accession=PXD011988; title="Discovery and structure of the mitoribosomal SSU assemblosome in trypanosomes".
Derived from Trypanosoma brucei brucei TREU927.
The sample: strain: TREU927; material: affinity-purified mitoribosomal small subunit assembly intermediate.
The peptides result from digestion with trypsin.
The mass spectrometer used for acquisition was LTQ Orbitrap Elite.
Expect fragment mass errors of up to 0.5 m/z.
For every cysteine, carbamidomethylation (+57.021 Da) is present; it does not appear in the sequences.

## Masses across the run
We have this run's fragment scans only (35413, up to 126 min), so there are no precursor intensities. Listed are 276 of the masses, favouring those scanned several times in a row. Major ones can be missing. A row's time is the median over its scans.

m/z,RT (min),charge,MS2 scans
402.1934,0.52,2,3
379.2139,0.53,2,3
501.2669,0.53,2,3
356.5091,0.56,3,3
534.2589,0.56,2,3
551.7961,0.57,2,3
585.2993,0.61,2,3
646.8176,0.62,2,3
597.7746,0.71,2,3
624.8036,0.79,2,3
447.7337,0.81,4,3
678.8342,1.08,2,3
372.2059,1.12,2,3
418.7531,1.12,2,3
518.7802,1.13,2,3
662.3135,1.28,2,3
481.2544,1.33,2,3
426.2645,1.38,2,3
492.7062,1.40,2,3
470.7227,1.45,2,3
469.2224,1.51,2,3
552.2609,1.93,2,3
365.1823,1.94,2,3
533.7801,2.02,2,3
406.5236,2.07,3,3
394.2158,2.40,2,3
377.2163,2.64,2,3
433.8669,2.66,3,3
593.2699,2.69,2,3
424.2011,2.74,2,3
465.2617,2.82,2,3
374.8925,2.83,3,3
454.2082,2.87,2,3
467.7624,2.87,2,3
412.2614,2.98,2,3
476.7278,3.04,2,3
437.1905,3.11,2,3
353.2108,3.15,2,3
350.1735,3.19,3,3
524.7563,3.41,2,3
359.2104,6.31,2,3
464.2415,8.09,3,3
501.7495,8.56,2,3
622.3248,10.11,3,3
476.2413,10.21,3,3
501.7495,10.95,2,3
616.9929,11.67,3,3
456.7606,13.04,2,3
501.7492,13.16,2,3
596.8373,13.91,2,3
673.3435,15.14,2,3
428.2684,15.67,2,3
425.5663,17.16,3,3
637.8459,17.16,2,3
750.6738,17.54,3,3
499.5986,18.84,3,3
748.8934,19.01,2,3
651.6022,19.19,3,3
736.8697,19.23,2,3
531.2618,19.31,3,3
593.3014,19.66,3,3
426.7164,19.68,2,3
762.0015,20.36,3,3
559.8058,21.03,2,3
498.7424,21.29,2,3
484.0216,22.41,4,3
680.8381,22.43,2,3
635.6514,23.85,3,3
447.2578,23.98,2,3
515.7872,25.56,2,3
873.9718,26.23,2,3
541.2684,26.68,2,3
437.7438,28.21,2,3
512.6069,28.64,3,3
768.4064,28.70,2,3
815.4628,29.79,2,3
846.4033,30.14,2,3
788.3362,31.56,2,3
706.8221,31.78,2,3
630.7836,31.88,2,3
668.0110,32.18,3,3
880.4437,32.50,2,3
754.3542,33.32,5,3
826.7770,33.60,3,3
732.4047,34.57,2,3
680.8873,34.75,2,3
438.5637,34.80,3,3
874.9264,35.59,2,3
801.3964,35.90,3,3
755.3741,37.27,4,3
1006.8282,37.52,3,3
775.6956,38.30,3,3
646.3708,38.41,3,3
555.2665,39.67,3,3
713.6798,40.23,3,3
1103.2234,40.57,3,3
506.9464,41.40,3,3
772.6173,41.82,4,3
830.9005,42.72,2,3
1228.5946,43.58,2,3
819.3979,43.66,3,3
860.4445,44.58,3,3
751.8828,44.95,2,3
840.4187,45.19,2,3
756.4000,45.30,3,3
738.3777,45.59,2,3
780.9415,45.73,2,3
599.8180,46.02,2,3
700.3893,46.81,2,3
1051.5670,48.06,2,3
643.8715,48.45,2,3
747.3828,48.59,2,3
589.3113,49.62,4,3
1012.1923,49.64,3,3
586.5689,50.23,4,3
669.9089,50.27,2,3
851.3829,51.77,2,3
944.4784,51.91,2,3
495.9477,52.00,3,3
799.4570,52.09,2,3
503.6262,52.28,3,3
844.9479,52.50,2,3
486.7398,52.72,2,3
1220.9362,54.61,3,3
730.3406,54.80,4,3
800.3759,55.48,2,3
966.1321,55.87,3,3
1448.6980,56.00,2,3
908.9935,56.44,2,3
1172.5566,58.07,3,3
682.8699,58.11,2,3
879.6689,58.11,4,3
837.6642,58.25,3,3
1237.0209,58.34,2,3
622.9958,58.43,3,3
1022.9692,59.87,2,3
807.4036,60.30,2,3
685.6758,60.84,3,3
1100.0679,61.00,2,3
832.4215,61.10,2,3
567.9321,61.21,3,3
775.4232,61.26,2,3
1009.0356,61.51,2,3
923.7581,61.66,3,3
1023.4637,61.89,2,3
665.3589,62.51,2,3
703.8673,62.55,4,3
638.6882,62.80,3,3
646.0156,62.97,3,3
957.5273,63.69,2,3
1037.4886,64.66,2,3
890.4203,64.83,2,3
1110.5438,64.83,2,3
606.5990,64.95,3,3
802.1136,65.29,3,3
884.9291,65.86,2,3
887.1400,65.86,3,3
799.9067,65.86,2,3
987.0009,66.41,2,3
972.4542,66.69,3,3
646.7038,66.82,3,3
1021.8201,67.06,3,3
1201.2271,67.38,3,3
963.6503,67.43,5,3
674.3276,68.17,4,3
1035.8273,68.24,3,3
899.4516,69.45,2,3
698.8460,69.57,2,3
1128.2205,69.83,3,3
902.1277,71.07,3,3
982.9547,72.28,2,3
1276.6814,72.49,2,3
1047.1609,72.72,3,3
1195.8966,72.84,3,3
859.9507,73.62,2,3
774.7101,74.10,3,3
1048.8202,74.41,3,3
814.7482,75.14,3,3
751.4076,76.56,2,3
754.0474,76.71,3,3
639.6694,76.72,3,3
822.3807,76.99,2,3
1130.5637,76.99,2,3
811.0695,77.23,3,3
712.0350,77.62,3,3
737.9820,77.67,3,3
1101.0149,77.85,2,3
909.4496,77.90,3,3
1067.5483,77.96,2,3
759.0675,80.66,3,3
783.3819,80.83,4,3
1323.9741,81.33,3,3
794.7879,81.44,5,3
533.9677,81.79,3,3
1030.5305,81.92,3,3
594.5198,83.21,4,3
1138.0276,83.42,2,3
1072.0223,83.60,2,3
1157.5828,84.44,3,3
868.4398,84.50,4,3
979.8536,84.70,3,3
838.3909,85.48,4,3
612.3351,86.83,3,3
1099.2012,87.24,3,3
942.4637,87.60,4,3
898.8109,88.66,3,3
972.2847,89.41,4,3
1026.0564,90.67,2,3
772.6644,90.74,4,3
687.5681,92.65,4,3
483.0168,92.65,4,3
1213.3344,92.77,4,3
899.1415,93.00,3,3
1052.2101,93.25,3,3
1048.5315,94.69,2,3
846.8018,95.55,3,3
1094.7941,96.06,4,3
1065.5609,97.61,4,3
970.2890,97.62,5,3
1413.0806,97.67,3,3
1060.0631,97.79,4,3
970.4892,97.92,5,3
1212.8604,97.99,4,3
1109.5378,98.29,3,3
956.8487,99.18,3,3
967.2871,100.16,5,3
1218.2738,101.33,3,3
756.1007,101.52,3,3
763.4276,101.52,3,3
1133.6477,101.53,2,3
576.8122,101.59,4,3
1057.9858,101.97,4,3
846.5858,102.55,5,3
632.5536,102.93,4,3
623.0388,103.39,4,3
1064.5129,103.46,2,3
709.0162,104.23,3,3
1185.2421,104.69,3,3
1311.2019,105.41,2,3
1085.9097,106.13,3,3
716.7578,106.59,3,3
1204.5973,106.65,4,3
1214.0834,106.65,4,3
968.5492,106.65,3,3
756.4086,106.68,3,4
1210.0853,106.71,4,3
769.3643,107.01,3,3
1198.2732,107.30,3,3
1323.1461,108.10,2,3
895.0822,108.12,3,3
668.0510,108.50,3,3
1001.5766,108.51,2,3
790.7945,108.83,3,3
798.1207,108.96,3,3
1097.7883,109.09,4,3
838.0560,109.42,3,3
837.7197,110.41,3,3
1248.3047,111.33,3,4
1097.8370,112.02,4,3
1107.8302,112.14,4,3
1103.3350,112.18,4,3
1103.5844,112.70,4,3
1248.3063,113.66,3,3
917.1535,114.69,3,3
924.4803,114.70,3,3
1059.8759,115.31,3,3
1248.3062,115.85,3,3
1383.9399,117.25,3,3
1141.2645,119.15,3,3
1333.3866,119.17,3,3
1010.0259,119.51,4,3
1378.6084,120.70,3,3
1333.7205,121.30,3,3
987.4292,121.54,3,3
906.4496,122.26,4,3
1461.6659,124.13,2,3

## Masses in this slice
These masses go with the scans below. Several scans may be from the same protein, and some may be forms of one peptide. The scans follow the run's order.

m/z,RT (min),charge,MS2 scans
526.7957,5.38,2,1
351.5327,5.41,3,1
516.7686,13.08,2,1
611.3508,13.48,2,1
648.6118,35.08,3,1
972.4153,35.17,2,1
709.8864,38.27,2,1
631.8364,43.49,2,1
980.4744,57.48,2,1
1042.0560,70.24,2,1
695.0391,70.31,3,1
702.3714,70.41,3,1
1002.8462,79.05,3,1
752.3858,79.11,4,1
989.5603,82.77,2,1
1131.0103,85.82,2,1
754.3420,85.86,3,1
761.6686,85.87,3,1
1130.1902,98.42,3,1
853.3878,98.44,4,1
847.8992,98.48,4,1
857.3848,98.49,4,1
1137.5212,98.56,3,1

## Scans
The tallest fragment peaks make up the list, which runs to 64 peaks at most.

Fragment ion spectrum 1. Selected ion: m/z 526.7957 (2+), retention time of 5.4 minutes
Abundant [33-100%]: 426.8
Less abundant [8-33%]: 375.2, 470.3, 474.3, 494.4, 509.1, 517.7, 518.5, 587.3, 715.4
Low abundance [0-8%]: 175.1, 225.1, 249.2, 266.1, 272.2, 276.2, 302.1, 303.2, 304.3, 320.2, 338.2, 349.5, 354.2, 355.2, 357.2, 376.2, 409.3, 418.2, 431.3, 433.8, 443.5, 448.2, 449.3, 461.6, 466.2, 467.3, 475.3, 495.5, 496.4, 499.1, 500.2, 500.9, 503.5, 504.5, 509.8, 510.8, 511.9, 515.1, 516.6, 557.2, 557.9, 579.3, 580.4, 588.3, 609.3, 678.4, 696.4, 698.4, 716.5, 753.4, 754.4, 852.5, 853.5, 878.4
Suggested sequence: LSHQLVAER
Certainty: firm
Peak assignments: {"y1": 175.1, "y3": 375.2, "y4": 474.3, "y5": 587.3, "y6": 715.4, "y7^2": 426.8, "y8^2": 470.3, "b3": 338.2, "b4": 466.2, "b5": 579.3, "b6": 678.4, "b8": 878.4, "b3-H2O": 320.2, "b4-H2O": 448.2, "prec-H2O^2": 517.7, "y3+i": 376.2, "b4+i": 467.3, "y4+i": 475.3, "b5+i": 580.4, "y5+i": 588.3, "y6+i": 716.5}

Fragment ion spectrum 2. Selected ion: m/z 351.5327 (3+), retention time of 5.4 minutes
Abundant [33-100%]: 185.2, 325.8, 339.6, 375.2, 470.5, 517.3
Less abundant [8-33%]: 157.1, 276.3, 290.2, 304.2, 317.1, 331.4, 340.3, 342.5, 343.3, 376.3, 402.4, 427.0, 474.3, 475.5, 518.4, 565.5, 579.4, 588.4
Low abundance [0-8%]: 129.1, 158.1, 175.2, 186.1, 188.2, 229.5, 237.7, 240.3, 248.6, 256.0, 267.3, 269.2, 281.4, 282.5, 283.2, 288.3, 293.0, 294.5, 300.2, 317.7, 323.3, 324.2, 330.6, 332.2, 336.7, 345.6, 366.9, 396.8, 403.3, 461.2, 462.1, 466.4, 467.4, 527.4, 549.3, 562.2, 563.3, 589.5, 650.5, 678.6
Same neutral mass as scan 1, at another charge and at about the same time. Shared peaks include scan 1's b4, b5, b6, y1, y3, y4, y7^2 and y8^2.
Suggested sequence: LSHQLVAER
Certainty: firm
Peak assignments: {"y1": 175.2, "y2": 304.2, "y3": 375.2, "y4": 474.3, "y7^2": 427.0, "y8^2": 470.5, "b4": 466.4, "b5": 579.4, "b5^2": 290.2, "b6": 678.6, "b6^2": 339.6, "y1-H2O": 157.1, "y3+i": 376.3}

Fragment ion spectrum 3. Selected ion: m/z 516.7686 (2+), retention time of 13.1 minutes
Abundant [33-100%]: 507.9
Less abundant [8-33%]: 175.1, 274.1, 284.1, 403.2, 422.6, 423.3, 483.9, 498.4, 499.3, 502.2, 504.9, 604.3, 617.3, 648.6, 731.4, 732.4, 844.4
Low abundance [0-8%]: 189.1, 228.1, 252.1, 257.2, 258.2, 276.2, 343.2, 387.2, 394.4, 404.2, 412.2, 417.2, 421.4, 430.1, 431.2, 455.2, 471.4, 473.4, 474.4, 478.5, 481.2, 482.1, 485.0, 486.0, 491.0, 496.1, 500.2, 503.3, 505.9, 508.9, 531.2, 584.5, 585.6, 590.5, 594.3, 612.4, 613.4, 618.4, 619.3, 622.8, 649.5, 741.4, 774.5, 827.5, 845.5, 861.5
Suggested sequence: STINDVEVR
Certainty: firm
Peak assignments: {"y1": 175.1, "y3": 403.2, "y4": 502.2, "y5": 617.3, "y6": 731.4, "y7": 844.4, "y7^2": 422.6, "b2": 189.1, "b5": 531.2, "y2-NH3": 257.2, "b3-H2O": 284.1, "b6-H2O": 612.4, "b7-H2O": 741.4, "y2 or a3": 274.1, "prec-H2O^2": 507.9, "y3+i": 404.2, "y5+i": 618.4, "y6+i": 732.4, "y7+i": 845.5}

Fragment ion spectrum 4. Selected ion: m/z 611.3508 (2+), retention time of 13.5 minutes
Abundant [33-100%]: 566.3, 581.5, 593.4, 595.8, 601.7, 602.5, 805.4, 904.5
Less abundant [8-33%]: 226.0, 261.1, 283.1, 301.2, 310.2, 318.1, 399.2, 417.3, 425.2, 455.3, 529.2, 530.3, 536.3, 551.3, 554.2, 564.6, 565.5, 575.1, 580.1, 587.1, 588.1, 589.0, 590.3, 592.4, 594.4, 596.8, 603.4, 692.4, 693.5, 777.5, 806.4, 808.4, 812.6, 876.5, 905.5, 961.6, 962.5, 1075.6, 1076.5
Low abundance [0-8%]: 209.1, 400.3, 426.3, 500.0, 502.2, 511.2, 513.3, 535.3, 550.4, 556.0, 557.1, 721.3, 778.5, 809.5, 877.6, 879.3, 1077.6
Suggested sequence: RTSALYIVGNK
Certainty: firm
Peak assignments: {"y2": 261.1, "y3": 318.1, "y4": 417.3, "b5": 529.2, "b6": 692.4, "b7": 805.4, "b8": 904.5, "b9": 961.6, "b10": 1075.6, "y3-NH3": 301.2, "y5-NH3": 513.3, "b5-H2O": 511.2, "b4-NH3 or y4-H2O": 399.2, "prec-H2O^2": 602.5, "b8+i": 905.5, "b9+i": 962.5}

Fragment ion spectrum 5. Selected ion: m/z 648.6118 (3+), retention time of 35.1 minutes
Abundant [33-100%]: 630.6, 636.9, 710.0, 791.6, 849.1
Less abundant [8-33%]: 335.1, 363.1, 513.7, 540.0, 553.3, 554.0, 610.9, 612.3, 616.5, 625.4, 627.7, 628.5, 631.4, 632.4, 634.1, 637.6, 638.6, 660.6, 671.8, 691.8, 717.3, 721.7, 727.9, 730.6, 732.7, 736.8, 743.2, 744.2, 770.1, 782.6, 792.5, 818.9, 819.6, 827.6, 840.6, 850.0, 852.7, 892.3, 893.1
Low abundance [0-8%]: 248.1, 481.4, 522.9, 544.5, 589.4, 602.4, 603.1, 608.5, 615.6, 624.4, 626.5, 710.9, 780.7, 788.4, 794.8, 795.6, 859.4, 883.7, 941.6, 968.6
Suggested sequence: CSDYVVDHSQEFWSGK
Certainty: firm
Peak assignments: {"y5": 624.4, "y8": 968.6, "y9^2": 553.3, "y10^2": 610.9, "y12^2": 710.0, "y13^2": 791.6, "y14^2": 849.1, "y15^2": 892.3, "b2": 248.1, "b3": 363.1, "b5": 625.4, "b13^2": 827.6, "a3": 335.1, "y11^2 or b11^2": 660.6}

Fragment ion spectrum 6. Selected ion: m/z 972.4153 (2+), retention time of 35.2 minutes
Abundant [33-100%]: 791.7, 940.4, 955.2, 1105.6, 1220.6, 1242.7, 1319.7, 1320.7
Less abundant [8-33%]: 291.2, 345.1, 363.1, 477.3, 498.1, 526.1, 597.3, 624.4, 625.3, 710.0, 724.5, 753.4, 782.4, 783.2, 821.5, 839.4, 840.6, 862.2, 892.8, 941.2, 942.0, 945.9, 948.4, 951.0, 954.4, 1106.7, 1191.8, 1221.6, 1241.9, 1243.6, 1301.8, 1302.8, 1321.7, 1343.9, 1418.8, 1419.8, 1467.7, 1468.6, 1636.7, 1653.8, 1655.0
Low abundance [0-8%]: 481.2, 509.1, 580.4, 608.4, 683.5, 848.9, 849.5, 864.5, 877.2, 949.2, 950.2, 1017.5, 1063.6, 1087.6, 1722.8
Same neutral mass as scan 5, at another charge and at about the same time. Recurring here: that scan's b3, b5, y5, y12^2, y13^2 and y14^2.
Suggested sequence: CSDYVVDHSQEFWSGK
Certainty: firm
Peak assignments: {"y3": 291.2, "y4": 477.3, "y5": 624.4, "y6": 753.4, "y9": 1105.6, "y10": 1220.6, "y11": 1319.7, "y12": 1418.8, "y12^2": 710.0, "y13^2": 791.7, "y14^2": 848.9, "y15^2": 892.8, "b3": 363.1, "b5": 625.3, "b6": 724.5, "b7": 839.4, "b9": 1063.6, "b12": 1467.7, "b13": 1653.8, "y7-NH3": 864.5, "y9-H2O": 1087.6, "y13-H2O^2": 782.4, "b3-H2O": 345.1, "b4-NH3": 509.1, "b5-NH3": 608.4, "b13-NH3": 1636.7, "b14-H2O": 1722.8, "a5": 597.3, "a8": 948.4, "b7+i": 840.6, "y9+i": 1106.7, "y10+i": 1221.6, "y12+i": 1419.8, "b12+i": 1468.6}

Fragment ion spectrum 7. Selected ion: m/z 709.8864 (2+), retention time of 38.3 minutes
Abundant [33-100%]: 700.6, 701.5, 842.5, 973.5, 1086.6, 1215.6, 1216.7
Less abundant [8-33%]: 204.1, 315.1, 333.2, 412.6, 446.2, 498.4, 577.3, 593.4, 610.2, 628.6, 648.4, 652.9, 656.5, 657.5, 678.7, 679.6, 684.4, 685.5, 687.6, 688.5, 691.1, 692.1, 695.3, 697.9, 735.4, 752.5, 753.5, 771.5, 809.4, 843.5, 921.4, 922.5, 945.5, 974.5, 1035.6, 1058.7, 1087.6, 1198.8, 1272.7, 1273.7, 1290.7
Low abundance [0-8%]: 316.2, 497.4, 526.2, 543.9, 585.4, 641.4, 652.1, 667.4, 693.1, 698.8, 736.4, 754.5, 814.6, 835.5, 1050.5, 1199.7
Suggested sequence: RLVESVSAMLEGK
Certainty: firm
Peak assignments: {"y2": 204.1, "y3": 333.2, "y4": 446.2, "y5": 577.3, "y6": 648.4, "y7": 735.4, "y9": 921.4, "y10": 1050.5, "b4": 498.4, "b5": 585.4, "b6": 684.4, "b7": 771.5, "b8": 842.5, "b9": 973.5, "b10": 1086.6, "b10^2": 543.9, "b11": 1215.6, "b12": 1272.7, "y3-H2O": 315.1, "b6-NH3": 667.4, "a8": 814.6, "a9": 945.5, "prec-H2O^2": 700.6, "b6+i": 685.5, "y7+i": 736.4, "b8+i": 843.5, "b9+i": 974.5, "b10+i": 1087.6, "b11+i": 1216.7, "b12+i": 1273.7}

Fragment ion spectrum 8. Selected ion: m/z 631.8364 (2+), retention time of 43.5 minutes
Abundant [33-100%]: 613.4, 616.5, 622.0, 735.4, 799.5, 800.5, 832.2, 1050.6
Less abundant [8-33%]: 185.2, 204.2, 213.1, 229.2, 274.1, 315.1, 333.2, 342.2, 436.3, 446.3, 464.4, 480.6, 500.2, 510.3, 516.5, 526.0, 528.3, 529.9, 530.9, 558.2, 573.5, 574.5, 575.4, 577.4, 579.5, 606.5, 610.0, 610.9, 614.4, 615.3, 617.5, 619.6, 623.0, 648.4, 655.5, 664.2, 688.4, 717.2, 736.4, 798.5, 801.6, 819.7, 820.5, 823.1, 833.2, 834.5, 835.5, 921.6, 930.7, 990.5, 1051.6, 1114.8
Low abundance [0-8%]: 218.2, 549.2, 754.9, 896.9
Against scan 7, the neutral mass is about 156.10 Da lighter. Recurring here: that scan's y2, y3, y4, y5, y6, y7, y9 and y10. Shifted by that mass: scan 7's b4 to 342.2 (b3 here), b6 to 528.3 (b5 here), b10 to 930.7 (b9 here).
Suggested sequence: LVESVSAMLEGK
Certainty: firm
Peak assignments: {"y2": 204.2, "y3": 333.2, "y4": 446.3, "y5": 577.4, "y6": 648.4, "y7": 735.4, "y8": 834.5, "y9": 921.6, "y10": 1050.6, "y10^2": 526.0, "b2": 213.1, "b3": 342.2, "b5": 528.3, "b9": 930.7, "b5-H2O": 510.3, "b8-H2O": 799.5, "a2": 185.2, "y7+i": 736.4, "y10+i": 1051.6}

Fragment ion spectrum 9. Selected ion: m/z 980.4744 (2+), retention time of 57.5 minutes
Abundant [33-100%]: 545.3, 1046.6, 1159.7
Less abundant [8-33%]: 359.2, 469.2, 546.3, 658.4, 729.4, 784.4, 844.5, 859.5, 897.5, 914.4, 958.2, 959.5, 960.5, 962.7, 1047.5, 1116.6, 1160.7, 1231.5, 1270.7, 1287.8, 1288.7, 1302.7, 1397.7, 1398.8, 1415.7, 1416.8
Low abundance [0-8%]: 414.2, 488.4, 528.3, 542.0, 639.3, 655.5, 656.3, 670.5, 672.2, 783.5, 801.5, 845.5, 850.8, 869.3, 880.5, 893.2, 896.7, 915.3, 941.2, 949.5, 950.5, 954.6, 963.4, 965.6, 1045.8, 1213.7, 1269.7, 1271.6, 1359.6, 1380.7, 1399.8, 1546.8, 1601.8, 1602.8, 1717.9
Suggested sequence: LEGNMQQLSDDAIGELAR
Certainty: firm
Peak assignments: {"y3": 359.2, "y4": 488.4, "y6": 658.4, "y7": 729.4, "y8": 844.5, "y9": 959.5, "y10": 1046.6, "y11": 1159.7, "y12": 1287.8, "y14": 1546.8, "y16": 1717.9, "y16^2": 859.5, "b4": 414.2, "b7": 801.5, "b8": 914.4, "b10": 1116.6, "b11": 1231.5, "b12": 1302.7, "b15": 1601.8, "y12-H2O": 1269.7, "y12-NH3": 1270.7, "y13-NH3": 1398.8, "b5-NH3": 528.3, "b7-H2O": 783.5, "b7-NH3": 784.4, "b8-NH3": 897.5, "b11-H2O": 1213.7, "b5 or y5": 545.3, "y13-H2O or b13-H2O": 1397.7, "y13 or b13": 1415.7, "y8+i": 845.5, "b8+i": 915.3, "y9+i": 960.5, "y10+i": 1047.5, "y11+i": 1160.7, "y12-NH3+i": 1271.6, "y12+i": 1288.7, "y13-NH3+i": 1399.8, "b15+i": 1602.8}

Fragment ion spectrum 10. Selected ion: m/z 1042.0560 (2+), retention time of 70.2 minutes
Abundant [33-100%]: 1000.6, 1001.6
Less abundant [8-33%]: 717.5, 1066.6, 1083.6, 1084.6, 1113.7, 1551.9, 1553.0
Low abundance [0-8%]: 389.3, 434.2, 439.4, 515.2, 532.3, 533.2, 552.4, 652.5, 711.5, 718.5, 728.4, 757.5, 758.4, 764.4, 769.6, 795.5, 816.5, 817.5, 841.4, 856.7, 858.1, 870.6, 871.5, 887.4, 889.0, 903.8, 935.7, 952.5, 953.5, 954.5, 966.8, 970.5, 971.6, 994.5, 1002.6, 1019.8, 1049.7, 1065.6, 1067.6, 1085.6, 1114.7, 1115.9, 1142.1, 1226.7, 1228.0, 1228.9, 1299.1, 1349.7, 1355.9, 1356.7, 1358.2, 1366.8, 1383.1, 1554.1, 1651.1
Suggested sequence: NVTGCPVELIPSVGLLCVR
Certainty: firm
Peak assignments: {"y3": 434.2, "y6": 717.5, "y7": 816.5, "y9": 1000.6, "y10": 1113.7, "y11": 1226.7, "y12": 1355.9, "y14": 1551.9, "y15^2": 856.7, "y17^2": 935.7, "b5": 532.3, "b7": 728.4, "b9": 970.5, "b10": 1083.6, "b13": 1366.8, "b5-NH3": 515.2, "b7-NH3": 711.5, "b9-H2O": 952.5, "b9-NH3": 953.5, "b10-H2O": 1065.6, "b10-NH3": 1066.6, "b13-NH3": 1349.7, "b5+i": 533.2, "y6+i": 718.5, "b9-NH3+i": 954.5, "b9+i": 971.6, "y9+i": 1001.6, "b10-NH3+i": 1067.6, "b10+i": 1084.6, "y10+i": 1114.7, "y12+i": 1356.7}

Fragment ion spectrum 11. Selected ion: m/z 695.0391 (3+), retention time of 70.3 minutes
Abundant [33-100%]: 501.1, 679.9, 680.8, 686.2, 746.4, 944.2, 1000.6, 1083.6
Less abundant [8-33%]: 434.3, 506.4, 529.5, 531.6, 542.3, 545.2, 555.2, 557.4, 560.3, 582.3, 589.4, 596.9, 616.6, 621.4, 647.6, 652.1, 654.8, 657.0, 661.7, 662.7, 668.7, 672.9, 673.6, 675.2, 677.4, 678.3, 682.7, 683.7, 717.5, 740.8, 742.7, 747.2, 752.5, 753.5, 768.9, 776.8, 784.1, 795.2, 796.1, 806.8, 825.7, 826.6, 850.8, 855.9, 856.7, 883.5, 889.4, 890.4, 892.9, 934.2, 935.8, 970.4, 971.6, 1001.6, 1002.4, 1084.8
The same neutral mass as scan 10, in a different charge state and at about the same time. The peaks in common include that scan's b9, b10, y3, y6, y9 and y17^2.
Suggested sequence: NVTGCPVELIPSVGLLCVR
Certainty: good
Peak assignments: {"y3": 434.3, "y6": 717.5, "y9": 1000.6, "y9^2": 501.1, "y10^2": 557.4, "y14^2": 776.8, "y17^2": 935.8, "b9": 970.4, "b10": 1083.6, "b10^2": 542.3, "b15^2": 768.9, "b16^2": 825.7, "y9+i": 1001.6}

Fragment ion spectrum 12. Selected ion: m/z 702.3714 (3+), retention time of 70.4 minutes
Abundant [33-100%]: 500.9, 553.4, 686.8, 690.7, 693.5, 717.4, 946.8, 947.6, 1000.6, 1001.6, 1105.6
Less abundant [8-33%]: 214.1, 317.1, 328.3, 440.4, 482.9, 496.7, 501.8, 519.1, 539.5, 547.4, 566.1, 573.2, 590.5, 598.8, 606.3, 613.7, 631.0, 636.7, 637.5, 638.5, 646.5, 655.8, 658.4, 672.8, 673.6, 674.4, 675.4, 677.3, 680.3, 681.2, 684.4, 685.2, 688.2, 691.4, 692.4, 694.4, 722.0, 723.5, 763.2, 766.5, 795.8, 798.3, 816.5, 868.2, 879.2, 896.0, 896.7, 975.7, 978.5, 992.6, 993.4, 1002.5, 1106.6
Suggested sequence: NVTGCPVELIPSVGLLCVR + a sodium ion in place of a proton (+21.982 Da) (site open)
Certainty: tentative
Peak assignments: {"y4": 547.4, "y6": 717.4, "y7": 816.5, "y9": 1000.6, "y9^2": 500.9, "y16^2": 896.0, "y17^2": 946.8, "b2": 214.1, "b8": 879.2, "b9": 992.6, "b9^2": 496.7, "b10": 1105.6, "b10^2": 553.4, "b14^2": 723.5, "b9+i": 993.4, "y9+i": 1001.6, "b10+i": 1106.6}

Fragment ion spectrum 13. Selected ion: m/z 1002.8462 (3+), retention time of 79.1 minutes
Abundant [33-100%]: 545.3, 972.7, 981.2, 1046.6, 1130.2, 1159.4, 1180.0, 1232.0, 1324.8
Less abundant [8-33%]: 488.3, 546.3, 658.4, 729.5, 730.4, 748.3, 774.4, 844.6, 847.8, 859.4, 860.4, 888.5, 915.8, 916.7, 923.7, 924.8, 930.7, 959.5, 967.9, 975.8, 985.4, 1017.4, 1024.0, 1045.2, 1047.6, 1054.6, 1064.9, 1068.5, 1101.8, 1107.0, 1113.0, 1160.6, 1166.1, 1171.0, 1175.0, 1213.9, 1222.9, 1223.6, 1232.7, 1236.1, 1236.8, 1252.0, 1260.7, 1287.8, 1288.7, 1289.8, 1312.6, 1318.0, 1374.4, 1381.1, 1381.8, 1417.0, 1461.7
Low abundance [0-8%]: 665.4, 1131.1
Against scan 9, the neutral mass is about 1046.58 Da heavier. The peaks in common include scan 9's y6, y7, y8, y9, y10, y11, y12 and y16^2.
Suggested sequence: TSALYIVGNKLEGNMQQLSDDAIGELAR
Certainty: firm
Peak assignments: {"y4": 488.3, "y5": 545.3, "y6": 658.4, "y7": 729.5, "y8": 844.6, "y9": 959.5, "y10": 1046.6, "y11": 1159.4, "y12": 1287.8, "y16^2": 859.4, "y20^2": 1101.8, "y21^2": 1130.2, "y22^2": 1180.0, "y23^2": 1236.1, "y24^2": 1318.0, "y25^2": 1374.4, "b12": 1289.8, "b16^2": 860.4, "b17^2": 924.8, "b18^2": 981.2, "b22^2": 1175.0, "b23^2": 1232.0, "b25^2": 1324.8, "b27^2": 1417.0, "b22-H2O^2": 1166.1, "y5+i": 546.3, "y12+i": 1288.7}

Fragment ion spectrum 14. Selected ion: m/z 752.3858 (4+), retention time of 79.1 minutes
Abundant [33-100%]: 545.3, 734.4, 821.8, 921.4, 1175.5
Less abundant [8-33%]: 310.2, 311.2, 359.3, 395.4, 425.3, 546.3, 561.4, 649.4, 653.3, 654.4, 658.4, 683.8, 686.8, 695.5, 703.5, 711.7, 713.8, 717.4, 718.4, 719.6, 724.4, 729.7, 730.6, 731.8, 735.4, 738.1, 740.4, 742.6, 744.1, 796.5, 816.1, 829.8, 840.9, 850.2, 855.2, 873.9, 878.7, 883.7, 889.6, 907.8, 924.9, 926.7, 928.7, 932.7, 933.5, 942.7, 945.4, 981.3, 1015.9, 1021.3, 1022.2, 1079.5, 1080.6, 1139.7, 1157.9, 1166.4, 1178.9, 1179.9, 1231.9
Same neutral mass as scan 13, at another charge and at about the same time. Shared peaks include scan 13's b18^2, b22^2, b23^2, y5, y6 and y22^2.
Suggested sequence: TSALYIVGNKLEGNMQQLSDDAIGELAR
Certainty: good
Peak assignments: {"y3": 359.3, "y5": 545.3, "y6": 658.4, "y22^2": 1179.9, "b6": 649.4, "b15^2": 796.5, "b18^2": 981.3, "b21^2": 1139.7, "b22^2": 1175.5, "b23^2": 1231.9, "y5+i": 546.3}

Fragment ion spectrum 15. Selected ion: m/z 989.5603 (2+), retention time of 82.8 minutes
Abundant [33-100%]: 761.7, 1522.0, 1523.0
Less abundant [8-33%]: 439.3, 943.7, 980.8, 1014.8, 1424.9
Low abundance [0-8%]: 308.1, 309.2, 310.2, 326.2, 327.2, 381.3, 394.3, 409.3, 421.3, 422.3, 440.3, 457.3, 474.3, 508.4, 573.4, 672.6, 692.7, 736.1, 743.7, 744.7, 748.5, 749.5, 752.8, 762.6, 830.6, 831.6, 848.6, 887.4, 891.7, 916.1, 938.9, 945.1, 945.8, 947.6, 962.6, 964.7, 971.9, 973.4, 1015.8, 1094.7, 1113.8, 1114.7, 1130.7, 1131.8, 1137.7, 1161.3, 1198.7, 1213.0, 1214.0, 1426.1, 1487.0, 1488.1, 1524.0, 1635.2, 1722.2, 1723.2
Suggested sequence: QQSLPPDVVALSAVVWLR
Certainty: firm
Peak assignments: {"y3": 474.3, "y4": 573.4, "y5": 672.6, "y6": 743.7, "y7": 830.6, "y8": 943.7, "y9": 1014.8, "y10": 1113.8, "y11": 1213.0, "y13": 1424.9, "y14": 1522.0, "y14^2": 761.7, "y15": 1635.2, "y16": 1722.2, "b9": 964.7, "b3-H2O": 326.2, "b4-H2O": 439.3, "b7-H2O": 748.5, "b8-NH3": 848.6, "b11-H2O": 1130.7, "b15-H2O": 1487.0, "b15-NH3": 1488.1, "prec-H2O^2": 980.8, "y6+i": 744.7, "y9+i": 1015.8, "y10+i": 1114.7, "y11+i": 1214.0, "y13+i": 1426.1, "y14+i": 1523.0, "y16+i": 1723.2}

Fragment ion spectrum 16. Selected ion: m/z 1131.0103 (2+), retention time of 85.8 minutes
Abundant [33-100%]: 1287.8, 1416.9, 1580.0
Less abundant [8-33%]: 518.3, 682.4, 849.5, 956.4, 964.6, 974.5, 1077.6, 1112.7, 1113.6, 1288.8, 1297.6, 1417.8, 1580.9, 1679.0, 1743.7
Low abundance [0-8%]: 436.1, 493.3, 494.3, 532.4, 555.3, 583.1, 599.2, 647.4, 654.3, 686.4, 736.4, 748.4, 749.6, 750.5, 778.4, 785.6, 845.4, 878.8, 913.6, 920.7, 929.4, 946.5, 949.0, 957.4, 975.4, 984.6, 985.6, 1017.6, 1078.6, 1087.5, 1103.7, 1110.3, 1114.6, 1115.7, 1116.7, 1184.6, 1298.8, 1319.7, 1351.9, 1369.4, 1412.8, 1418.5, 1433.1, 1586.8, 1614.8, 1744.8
Suggested sequence: CCDFVYEPLLDAMEPVFR
Certainty: firm
Peak assignments: {"y4": 518.3, "y5": 647.4, "y6": 778.4, "y7": 849.5, "y8": 964.6, "y9": 1077.6, "y11": 1287.8, "y12": 1416.9, "y13": 1580.0, "y14": 1679.0, "y15^2": 913.6, "b3": 436.1, "b4": 583.1, "b5": 682.4, "b6": 845.4, "b7": 974.5, "b9": 1184.6, "b10": 1297.6, "b11": 1412.8, "b13": 1614.8, "b14": 1743.7, "b7-H2O": 956.4, "a4": 555.3, "a5": 654.3, "a13": 1586.8, "b7-H2O+i": 957.4, "b7+i": 975.4, "y9+i": 1078.6, "y11+i": 1288.8, "b10+i": 1298.8, "y12+i": 1417.8, "y13+i": 1580.9, "b14+i": 1744.8}

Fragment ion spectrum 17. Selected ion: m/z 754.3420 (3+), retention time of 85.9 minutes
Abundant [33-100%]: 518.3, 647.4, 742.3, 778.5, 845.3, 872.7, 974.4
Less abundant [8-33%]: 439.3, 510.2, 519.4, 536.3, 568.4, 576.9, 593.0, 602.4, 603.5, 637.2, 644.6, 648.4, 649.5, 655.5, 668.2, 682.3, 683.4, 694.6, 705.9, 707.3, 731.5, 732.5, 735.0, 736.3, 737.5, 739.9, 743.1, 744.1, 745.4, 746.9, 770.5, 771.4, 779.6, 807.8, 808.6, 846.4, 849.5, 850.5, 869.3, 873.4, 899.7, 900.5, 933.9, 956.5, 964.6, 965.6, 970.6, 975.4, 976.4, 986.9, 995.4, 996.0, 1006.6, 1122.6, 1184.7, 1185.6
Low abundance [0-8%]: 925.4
The same neutral mass as scan 16, in a different charge state and at about the same time. Shared peaks include scan 16's b5, b6, b7, y4, y5, y6, y7 and y8.
Suggested sequence: CCDFVYEPLLDAMEPVFR
Certainty: firm
Peak assignments: {"y4": 518.3, "y5": 647.4, "y6": 778.5, "y7": 849.5, "y8": 964.6, "y11^2": 644.6, "b5": 682.3, "b6": 845.3, "b7": 974.4, "b9^2": 593.0, "b10^2": 649.5, "b12^2": 742.3, "b14^2": 872.7, "b16^2": 970.6, "y4+i": 519.4, "y5+i": 648.4, "b5+i": 683.4, "y6+i": 779.6, "b6+i": 846.4, "y8+i": 965.6, "b7+i": 975.4}

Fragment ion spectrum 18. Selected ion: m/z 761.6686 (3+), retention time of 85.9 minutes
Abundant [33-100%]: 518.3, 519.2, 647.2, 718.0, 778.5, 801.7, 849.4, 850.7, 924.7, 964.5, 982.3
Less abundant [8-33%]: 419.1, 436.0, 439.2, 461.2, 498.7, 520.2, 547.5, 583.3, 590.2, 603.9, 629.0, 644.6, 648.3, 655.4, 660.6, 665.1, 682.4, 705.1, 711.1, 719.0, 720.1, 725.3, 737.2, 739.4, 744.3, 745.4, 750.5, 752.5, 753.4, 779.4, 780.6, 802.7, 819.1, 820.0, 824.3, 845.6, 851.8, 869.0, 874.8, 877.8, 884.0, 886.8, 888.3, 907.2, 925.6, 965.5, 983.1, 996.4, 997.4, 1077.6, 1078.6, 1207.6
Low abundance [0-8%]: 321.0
Against scan 16, the neutral mass is about 21.98 Da heavier. The peaks in common include scan 16's b4, b5, y4, y5, y6, y7, y8 and y9. Shifted by that mass, divided by the ion's charge: scan 16's b7 to 996.4, y15^2 to 924.7.
Suggested sequence: CCDFVYEPLLDAMEPVFR, carrying a sodium ion in place of a proton (+21.982 Da) at an undetermined site
Certainty: good
Peak assignments: {"y4": 518.3, "y5": 647.2, "y6": 778.5, "y7": 849.4, "y8": 964.5, "y9": 1077.6, "y11^2": 644.6, "y13^2": 801.7, "y14^2": 850.7, "y15^2": 924.7, "y16^2": 982.3, "b2": 321.0, "b3": 436.0, "b4": 583.3, "b5": 682.4, "b7": 996.4, "b9^2": 603.9, "b10^2": 660.6, "b11^2": 718.0, "b13^2": 819.1, "y4+i": 519.2, "y5+i": 648.3, "y8+i": 965.5, "b7+i": 997.4, "y9+i": 1078.6}

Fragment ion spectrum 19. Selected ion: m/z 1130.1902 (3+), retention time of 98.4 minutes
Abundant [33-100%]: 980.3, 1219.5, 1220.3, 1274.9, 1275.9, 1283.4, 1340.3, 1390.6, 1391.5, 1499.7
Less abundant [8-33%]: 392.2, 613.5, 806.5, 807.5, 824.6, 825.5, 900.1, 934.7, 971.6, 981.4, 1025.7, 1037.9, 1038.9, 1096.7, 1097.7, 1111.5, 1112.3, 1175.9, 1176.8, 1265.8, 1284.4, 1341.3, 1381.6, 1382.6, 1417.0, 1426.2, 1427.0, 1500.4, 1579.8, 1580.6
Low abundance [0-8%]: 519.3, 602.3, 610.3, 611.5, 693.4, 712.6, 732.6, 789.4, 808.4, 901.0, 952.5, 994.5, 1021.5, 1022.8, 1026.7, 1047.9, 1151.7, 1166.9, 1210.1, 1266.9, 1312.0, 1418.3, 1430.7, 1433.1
Suggested sequence: CACFATLQSEFDCPDFETLASLLVHTVEK
Certainty: firm
Peak assignments: {"y5": 613.5, "y6": 712.6, "y7": 825.5, "y9": 1025.7, "y10": 1096.7, "y16^2": 900.1, "y17^2": 980.3, "y18^2": 1037.9, "y19^2": 1111.5, "y20^2": 1175.9, "y21^2": 1219.5, "y22^2": 1283.4, "y24^2": 1390.6, "y25^2": 1426.2, "y26^2": 1499.7, "b3": 392.2, "b5": 610.3, "b8": 952.5, "b12": 1430.7, "y21-H2O^2": 1210.1, "y25-H2O^2": 1417.0, "b6-H2O": 693.4, "b9-H2O": 1021.5, "y9+i": 1026.7}

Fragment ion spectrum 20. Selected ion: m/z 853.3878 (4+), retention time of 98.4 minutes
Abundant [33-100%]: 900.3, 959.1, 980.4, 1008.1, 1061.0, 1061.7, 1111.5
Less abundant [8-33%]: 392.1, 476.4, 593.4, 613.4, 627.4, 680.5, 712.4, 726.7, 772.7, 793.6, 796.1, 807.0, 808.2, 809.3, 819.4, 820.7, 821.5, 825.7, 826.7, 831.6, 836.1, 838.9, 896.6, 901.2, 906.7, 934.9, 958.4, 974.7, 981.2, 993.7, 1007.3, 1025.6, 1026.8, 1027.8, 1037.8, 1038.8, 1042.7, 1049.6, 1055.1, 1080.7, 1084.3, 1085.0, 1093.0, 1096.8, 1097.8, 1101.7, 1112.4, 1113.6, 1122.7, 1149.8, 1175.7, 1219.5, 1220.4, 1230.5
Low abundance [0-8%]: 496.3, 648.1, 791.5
Relative to scan 19, the neutral mass is about 21.97 Da heavier. Shared peaks include scan 19's y6, y7, y9, y10, y16^2, y17^2, y18^2 and y19^2. Shifted by that mass, divided by the ion's charge: scan 19's y21^2 to 1230.5.
Suggested sequence: CACFATLQSEFDCPDFETLASLLVHTVEK + a sodium ion in place of a proton (+21.982 Da) (site open)
Certainty: good
Peak assignments: {"y4": 476.4, "y5": 613.4, "y6": 712.4, "y7": 825.7, "y9": 1025.6, "y10": 1096.8, "y16^2": 900.3, "y17^2": 980.4, "y18^2": 1037.8, "y19^2": 1111.5, "y20^3": 791.5, "y21^2": 1230.5, "y21^3": 820.7, "y25^3": 958.4, "y27^3": 1061.0, "b3": 392.1, "b18^2": 1101.7, "y7+i": 826.7, "y10+i": 1097.8}

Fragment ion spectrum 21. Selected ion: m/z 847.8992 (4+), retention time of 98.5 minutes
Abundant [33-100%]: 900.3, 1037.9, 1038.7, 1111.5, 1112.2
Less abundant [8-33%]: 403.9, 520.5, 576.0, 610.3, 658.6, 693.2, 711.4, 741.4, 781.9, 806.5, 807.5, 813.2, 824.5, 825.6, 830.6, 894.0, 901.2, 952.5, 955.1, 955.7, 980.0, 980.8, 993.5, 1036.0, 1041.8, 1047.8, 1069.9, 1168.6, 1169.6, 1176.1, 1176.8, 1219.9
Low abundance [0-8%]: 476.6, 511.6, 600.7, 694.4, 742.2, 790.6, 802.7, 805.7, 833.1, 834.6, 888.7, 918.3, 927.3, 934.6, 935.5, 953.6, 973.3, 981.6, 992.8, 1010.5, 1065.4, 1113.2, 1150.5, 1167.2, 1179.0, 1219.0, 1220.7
Same neutral mass as scan 19, at another charge and at about the same time. Recurring here: that scan's b5, b8, y7, y16^2, y17^2, y18^2, y19^2 and y20^2.
Suggested sequence: CACFATLQSEFDCPDFETLASLLVHTVEK
Certainty: good
Peak assignments: {"y7": 825.6, "y16^2": 900.3, "y17^2": 980.0, "y18^2": 1037.9, "y19^2": 1111.5, "y19^3": 741.4, "y20^2": 1176.1, "y21^3": 813.2, "b5": 610.3, "b6": 711.4, "b7": 824.5, "b8": 952.5, "b10": 1168.6, "y6-H2O": 694.4, "b7-H2O": 806.5, "b8-H2O": 934.6, "b10-H2O": 1150.5, "b7-H2O+i": 807.5, "b8+i": 953.6, "b10+i": 1169.6}

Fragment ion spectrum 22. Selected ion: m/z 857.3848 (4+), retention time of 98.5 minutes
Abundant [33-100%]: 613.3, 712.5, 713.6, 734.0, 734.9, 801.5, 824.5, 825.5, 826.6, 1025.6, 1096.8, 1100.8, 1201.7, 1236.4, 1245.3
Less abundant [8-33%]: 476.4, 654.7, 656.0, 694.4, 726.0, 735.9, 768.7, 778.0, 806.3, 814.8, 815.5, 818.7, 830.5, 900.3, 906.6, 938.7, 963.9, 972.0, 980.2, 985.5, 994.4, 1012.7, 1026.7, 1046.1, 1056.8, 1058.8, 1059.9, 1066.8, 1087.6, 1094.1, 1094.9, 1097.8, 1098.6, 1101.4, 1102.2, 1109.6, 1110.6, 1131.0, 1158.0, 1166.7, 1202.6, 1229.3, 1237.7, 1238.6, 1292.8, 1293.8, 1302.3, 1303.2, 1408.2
Compared with scan 21, the neutral mass is about 37.94 Da heavier. Shared peaks include that scan's b7, y7, y16^2 and y17^2.
Suggested sequence: CACFATLQSEFDCPDFETLASLLVHTVEK, carrying a potassium ion in place of a proton (+37.956 Da) at an undetermined site
Certainty: good
Peak assignments: {"y4": 476.4, "y5": 613.3, "y6": 712.5, "y7": 825.5, "y8": 938.7, "y9": 1025.6, "y10": 1096.8, "y12^2": 656.0, "y16^2": 900.3, "y17^2": 980.2, "y22^2": 1302.3, "y25^3": 963.9, "y26^3": 1012.7, "b7": 824.5, "b16^2": 994.4, "b18^2": 1109.6, "b20^2": 1201.7, "b21^2": 1245.3, "b16-H2O^2": 985.5, "b18-H2O^2": 1100.8, "y12-H2O or b22-H2O^2": 1292.8, "y6+i": 713.6, "y7+i": 826.6, "y9+i": 1026.7, "y10+i": 1097.8}

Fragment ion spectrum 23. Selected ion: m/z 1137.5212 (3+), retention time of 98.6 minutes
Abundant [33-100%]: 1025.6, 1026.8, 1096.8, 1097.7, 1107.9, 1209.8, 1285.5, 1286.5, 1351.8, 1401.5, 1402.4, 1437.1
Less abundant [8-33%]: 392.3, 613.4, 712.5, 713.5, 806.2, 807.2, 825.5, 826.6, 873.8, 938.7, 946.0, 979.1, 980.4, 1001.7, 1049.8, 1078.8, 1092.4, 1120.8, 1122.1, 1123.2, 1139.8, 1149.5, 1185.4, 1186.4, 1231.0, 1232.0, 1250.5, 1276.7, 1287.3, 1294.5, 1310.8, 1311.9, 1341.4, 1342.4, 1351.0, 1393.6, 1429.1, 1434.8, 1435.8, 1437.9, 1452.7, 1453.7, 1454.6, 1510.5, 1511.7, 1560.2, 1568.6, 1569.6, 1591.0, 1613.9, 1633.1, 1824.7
The same neutral mass as scan 20, in a different charge state and at about the same time. A modification may sit on another residue here, which would move the fragments between the two sites. Shared peaks include that scan's b3, y5, y6, y7, y9, y10 and y17^2.
Suggested sequence: CACFATLQSEFDCPDFETLASLLVHTVEK plus a sodium ion in place of a proton (+21.982 Da), site not determined
Certainty: good
Peak assignments: {"y5": 613.4, "y6": 712.5, "y7": 825.5, "y8": 938.7, "y9": 1025.6, "y10": 1096.8, "y11": 1209.8, "y12": 1310.8, "y17^2": 980.4, "y19^2": 1122.1, "y22^2": 1294.5, "y23^2": 1351.0, "y24^2": 1401.5, "y25^2": 1437.1, "y26^2": 1510.5, "b3": 392.3, "b12": 1452.7, "b15": 1824.7, "b27^2": 1568.6, "b28^2": 1633.1, "b12-H2O": 1434.8, "b18-H2O^2": 1092.4, "b23-H2O^2": 1341.4, "y10+i": 1097.7, "b12+i": 1453.7}

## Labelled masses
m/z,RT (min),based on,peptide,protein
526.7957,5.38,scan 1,LSHQLVAER,RNA-editing substrate-binding complex 6 protein domain-containing protein (Q384R6)
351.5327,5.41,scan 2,LSHQLVAER,RNA-editing substrate-binding complex 6 protein domain-containing protein (Q384R6)
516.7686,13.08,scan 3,STINDVEVR,RNA-editing substrate-binding complex 6 protein domain-containing protein (Q384R6)
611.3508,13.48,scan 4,RTSALYIVGNK,RNA-editing substrate-binding complex 6 protein domain-containing protein (Q384R6)
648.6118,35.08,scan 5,CSDYVVDHSQEFWSGK,RNA-editing substrate-binding complex 6 protein domain-containing protein (Q384R6)
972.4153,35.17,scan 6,CSDYVVDHSQEFWSGK,RNA-editing substrate-binding complex 6 protein domain-containing protein (Q384R6)
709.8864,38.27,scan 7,RLVESVSAMLEGK,RNA-editing substrate-binding complex 6 protein domain-containing protein (Q384R6)
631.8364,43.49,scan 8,LVESVSAMLEGK,RNA-editing substrate-binding complex 6 protein domain-containing protein (Q384R6)
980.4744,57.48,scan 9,LEGNMQQLSDDAIGELAR,RNA-editing substrate-binding complex 6 protein domain-containing protein (Q384R6)
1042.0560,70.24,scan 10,NVTGCPVELIPSVGLLCVR,RNA-editing substrate-binding complex 6 protein domain-containing protein (Q384R6)
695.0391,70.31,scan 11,NVTGCPVELIPSVGLLCVR,RNA-editing substrate-binding complex 6 protein domain-containing protein (Q384R6)
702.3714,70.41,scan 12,NVTGCPVELIPSVGLLCVR with a sodium ion in place of a proton (+21.982 Da) (unlocalised) (only a guess),"RNA-editing substrate-binding complex 6 protein domain-containing protein (Q384R6), if the peptide is right"
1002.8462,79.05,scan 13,TSALYIVGNKLEGNMQQLSDDAIGELAR,RNA-editing substrate-binding complex 6 protein domain-containing protein (Q384R6)
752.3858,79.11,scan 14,TSALYIVGNKLEGNMQQLSDDAIGELAR,RNA-editing substrate-binding complex 6 protein domain-containing protein (Q384R6)
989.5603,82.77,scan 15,QQSLPPDVVALSAVVWLR,RNA-editing substrate-binding complex 6 protein domain-containing protein (Q384R6)
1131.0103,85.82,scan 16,CCDFVYEPLLDAMEPVFR,RNA-editing substrate-binding complex 6 protein domain-containing protein (Q384R6)
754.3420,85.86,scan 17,CCDFVYEPLLDAMEPVFR,RNA-editing substrate-binding complex 6 protein domain-containing protein (Q384R6)
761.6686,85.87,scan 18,CCDFVYEPLLDAMEPVFR + a sodium ion in place of a proton (+21.982 Da) (site open),RNA-editing substrate-binding complex 6 protein domain-containing protein (Q384R6)
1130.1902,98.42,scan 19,CACFATLQSEFDCPDFETLASLLVHTVEK,RNA-editing substrate-binding complex 6 protein domain-containing protein (Q384R6)
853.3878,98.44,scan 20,CACFATLQSEFDCPDFETLASLLVHTVEK + a sodium ion in place of a proton (+21.982 Da) (site open),RNA-editing substrate-binding complex 6 protein domain-containing protein (Q384R6)
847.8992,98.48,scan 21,CACFATLQSEFDCPDFETLASLLVHTVEK,RNA-editing substrate-binding complex 6 protein domain-containing protein (Q384R6)
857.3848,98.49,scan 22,CACFATLQSEFDCPDFETLASLLVHTVEK with a potassium ion in place of a proton (+37.956 Da); the site is not settled,RNA-editing substrate-binding complex 6 protein domain-containing protein (Q384R6)
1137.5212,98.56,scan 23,"CACFATLQSEFDCPDFETLASLLVHTVEK plus a sodium ion in place of a proton (+21.982 Da), site not determined",RNA-editing substrate-binding complex 6 protein domain-containing protein (Q384R6)

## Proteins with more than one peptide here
- Scans 1, 2, 3, 4, 5, 6, 7, 8, 9, 10, 11, 13, 14, 15, 16, 17, 18, 19, 20, 21, 22 and 23: 12 peptides of RNA-editing substrate-binding complex 6 protein domain-containing protein (Tb11.02.5390, Q384R6). These scans cover residues 538-577, 579-626, 629-657, 685-702 and 783-807 of its 1087 residues. Scan 12 may belong here too.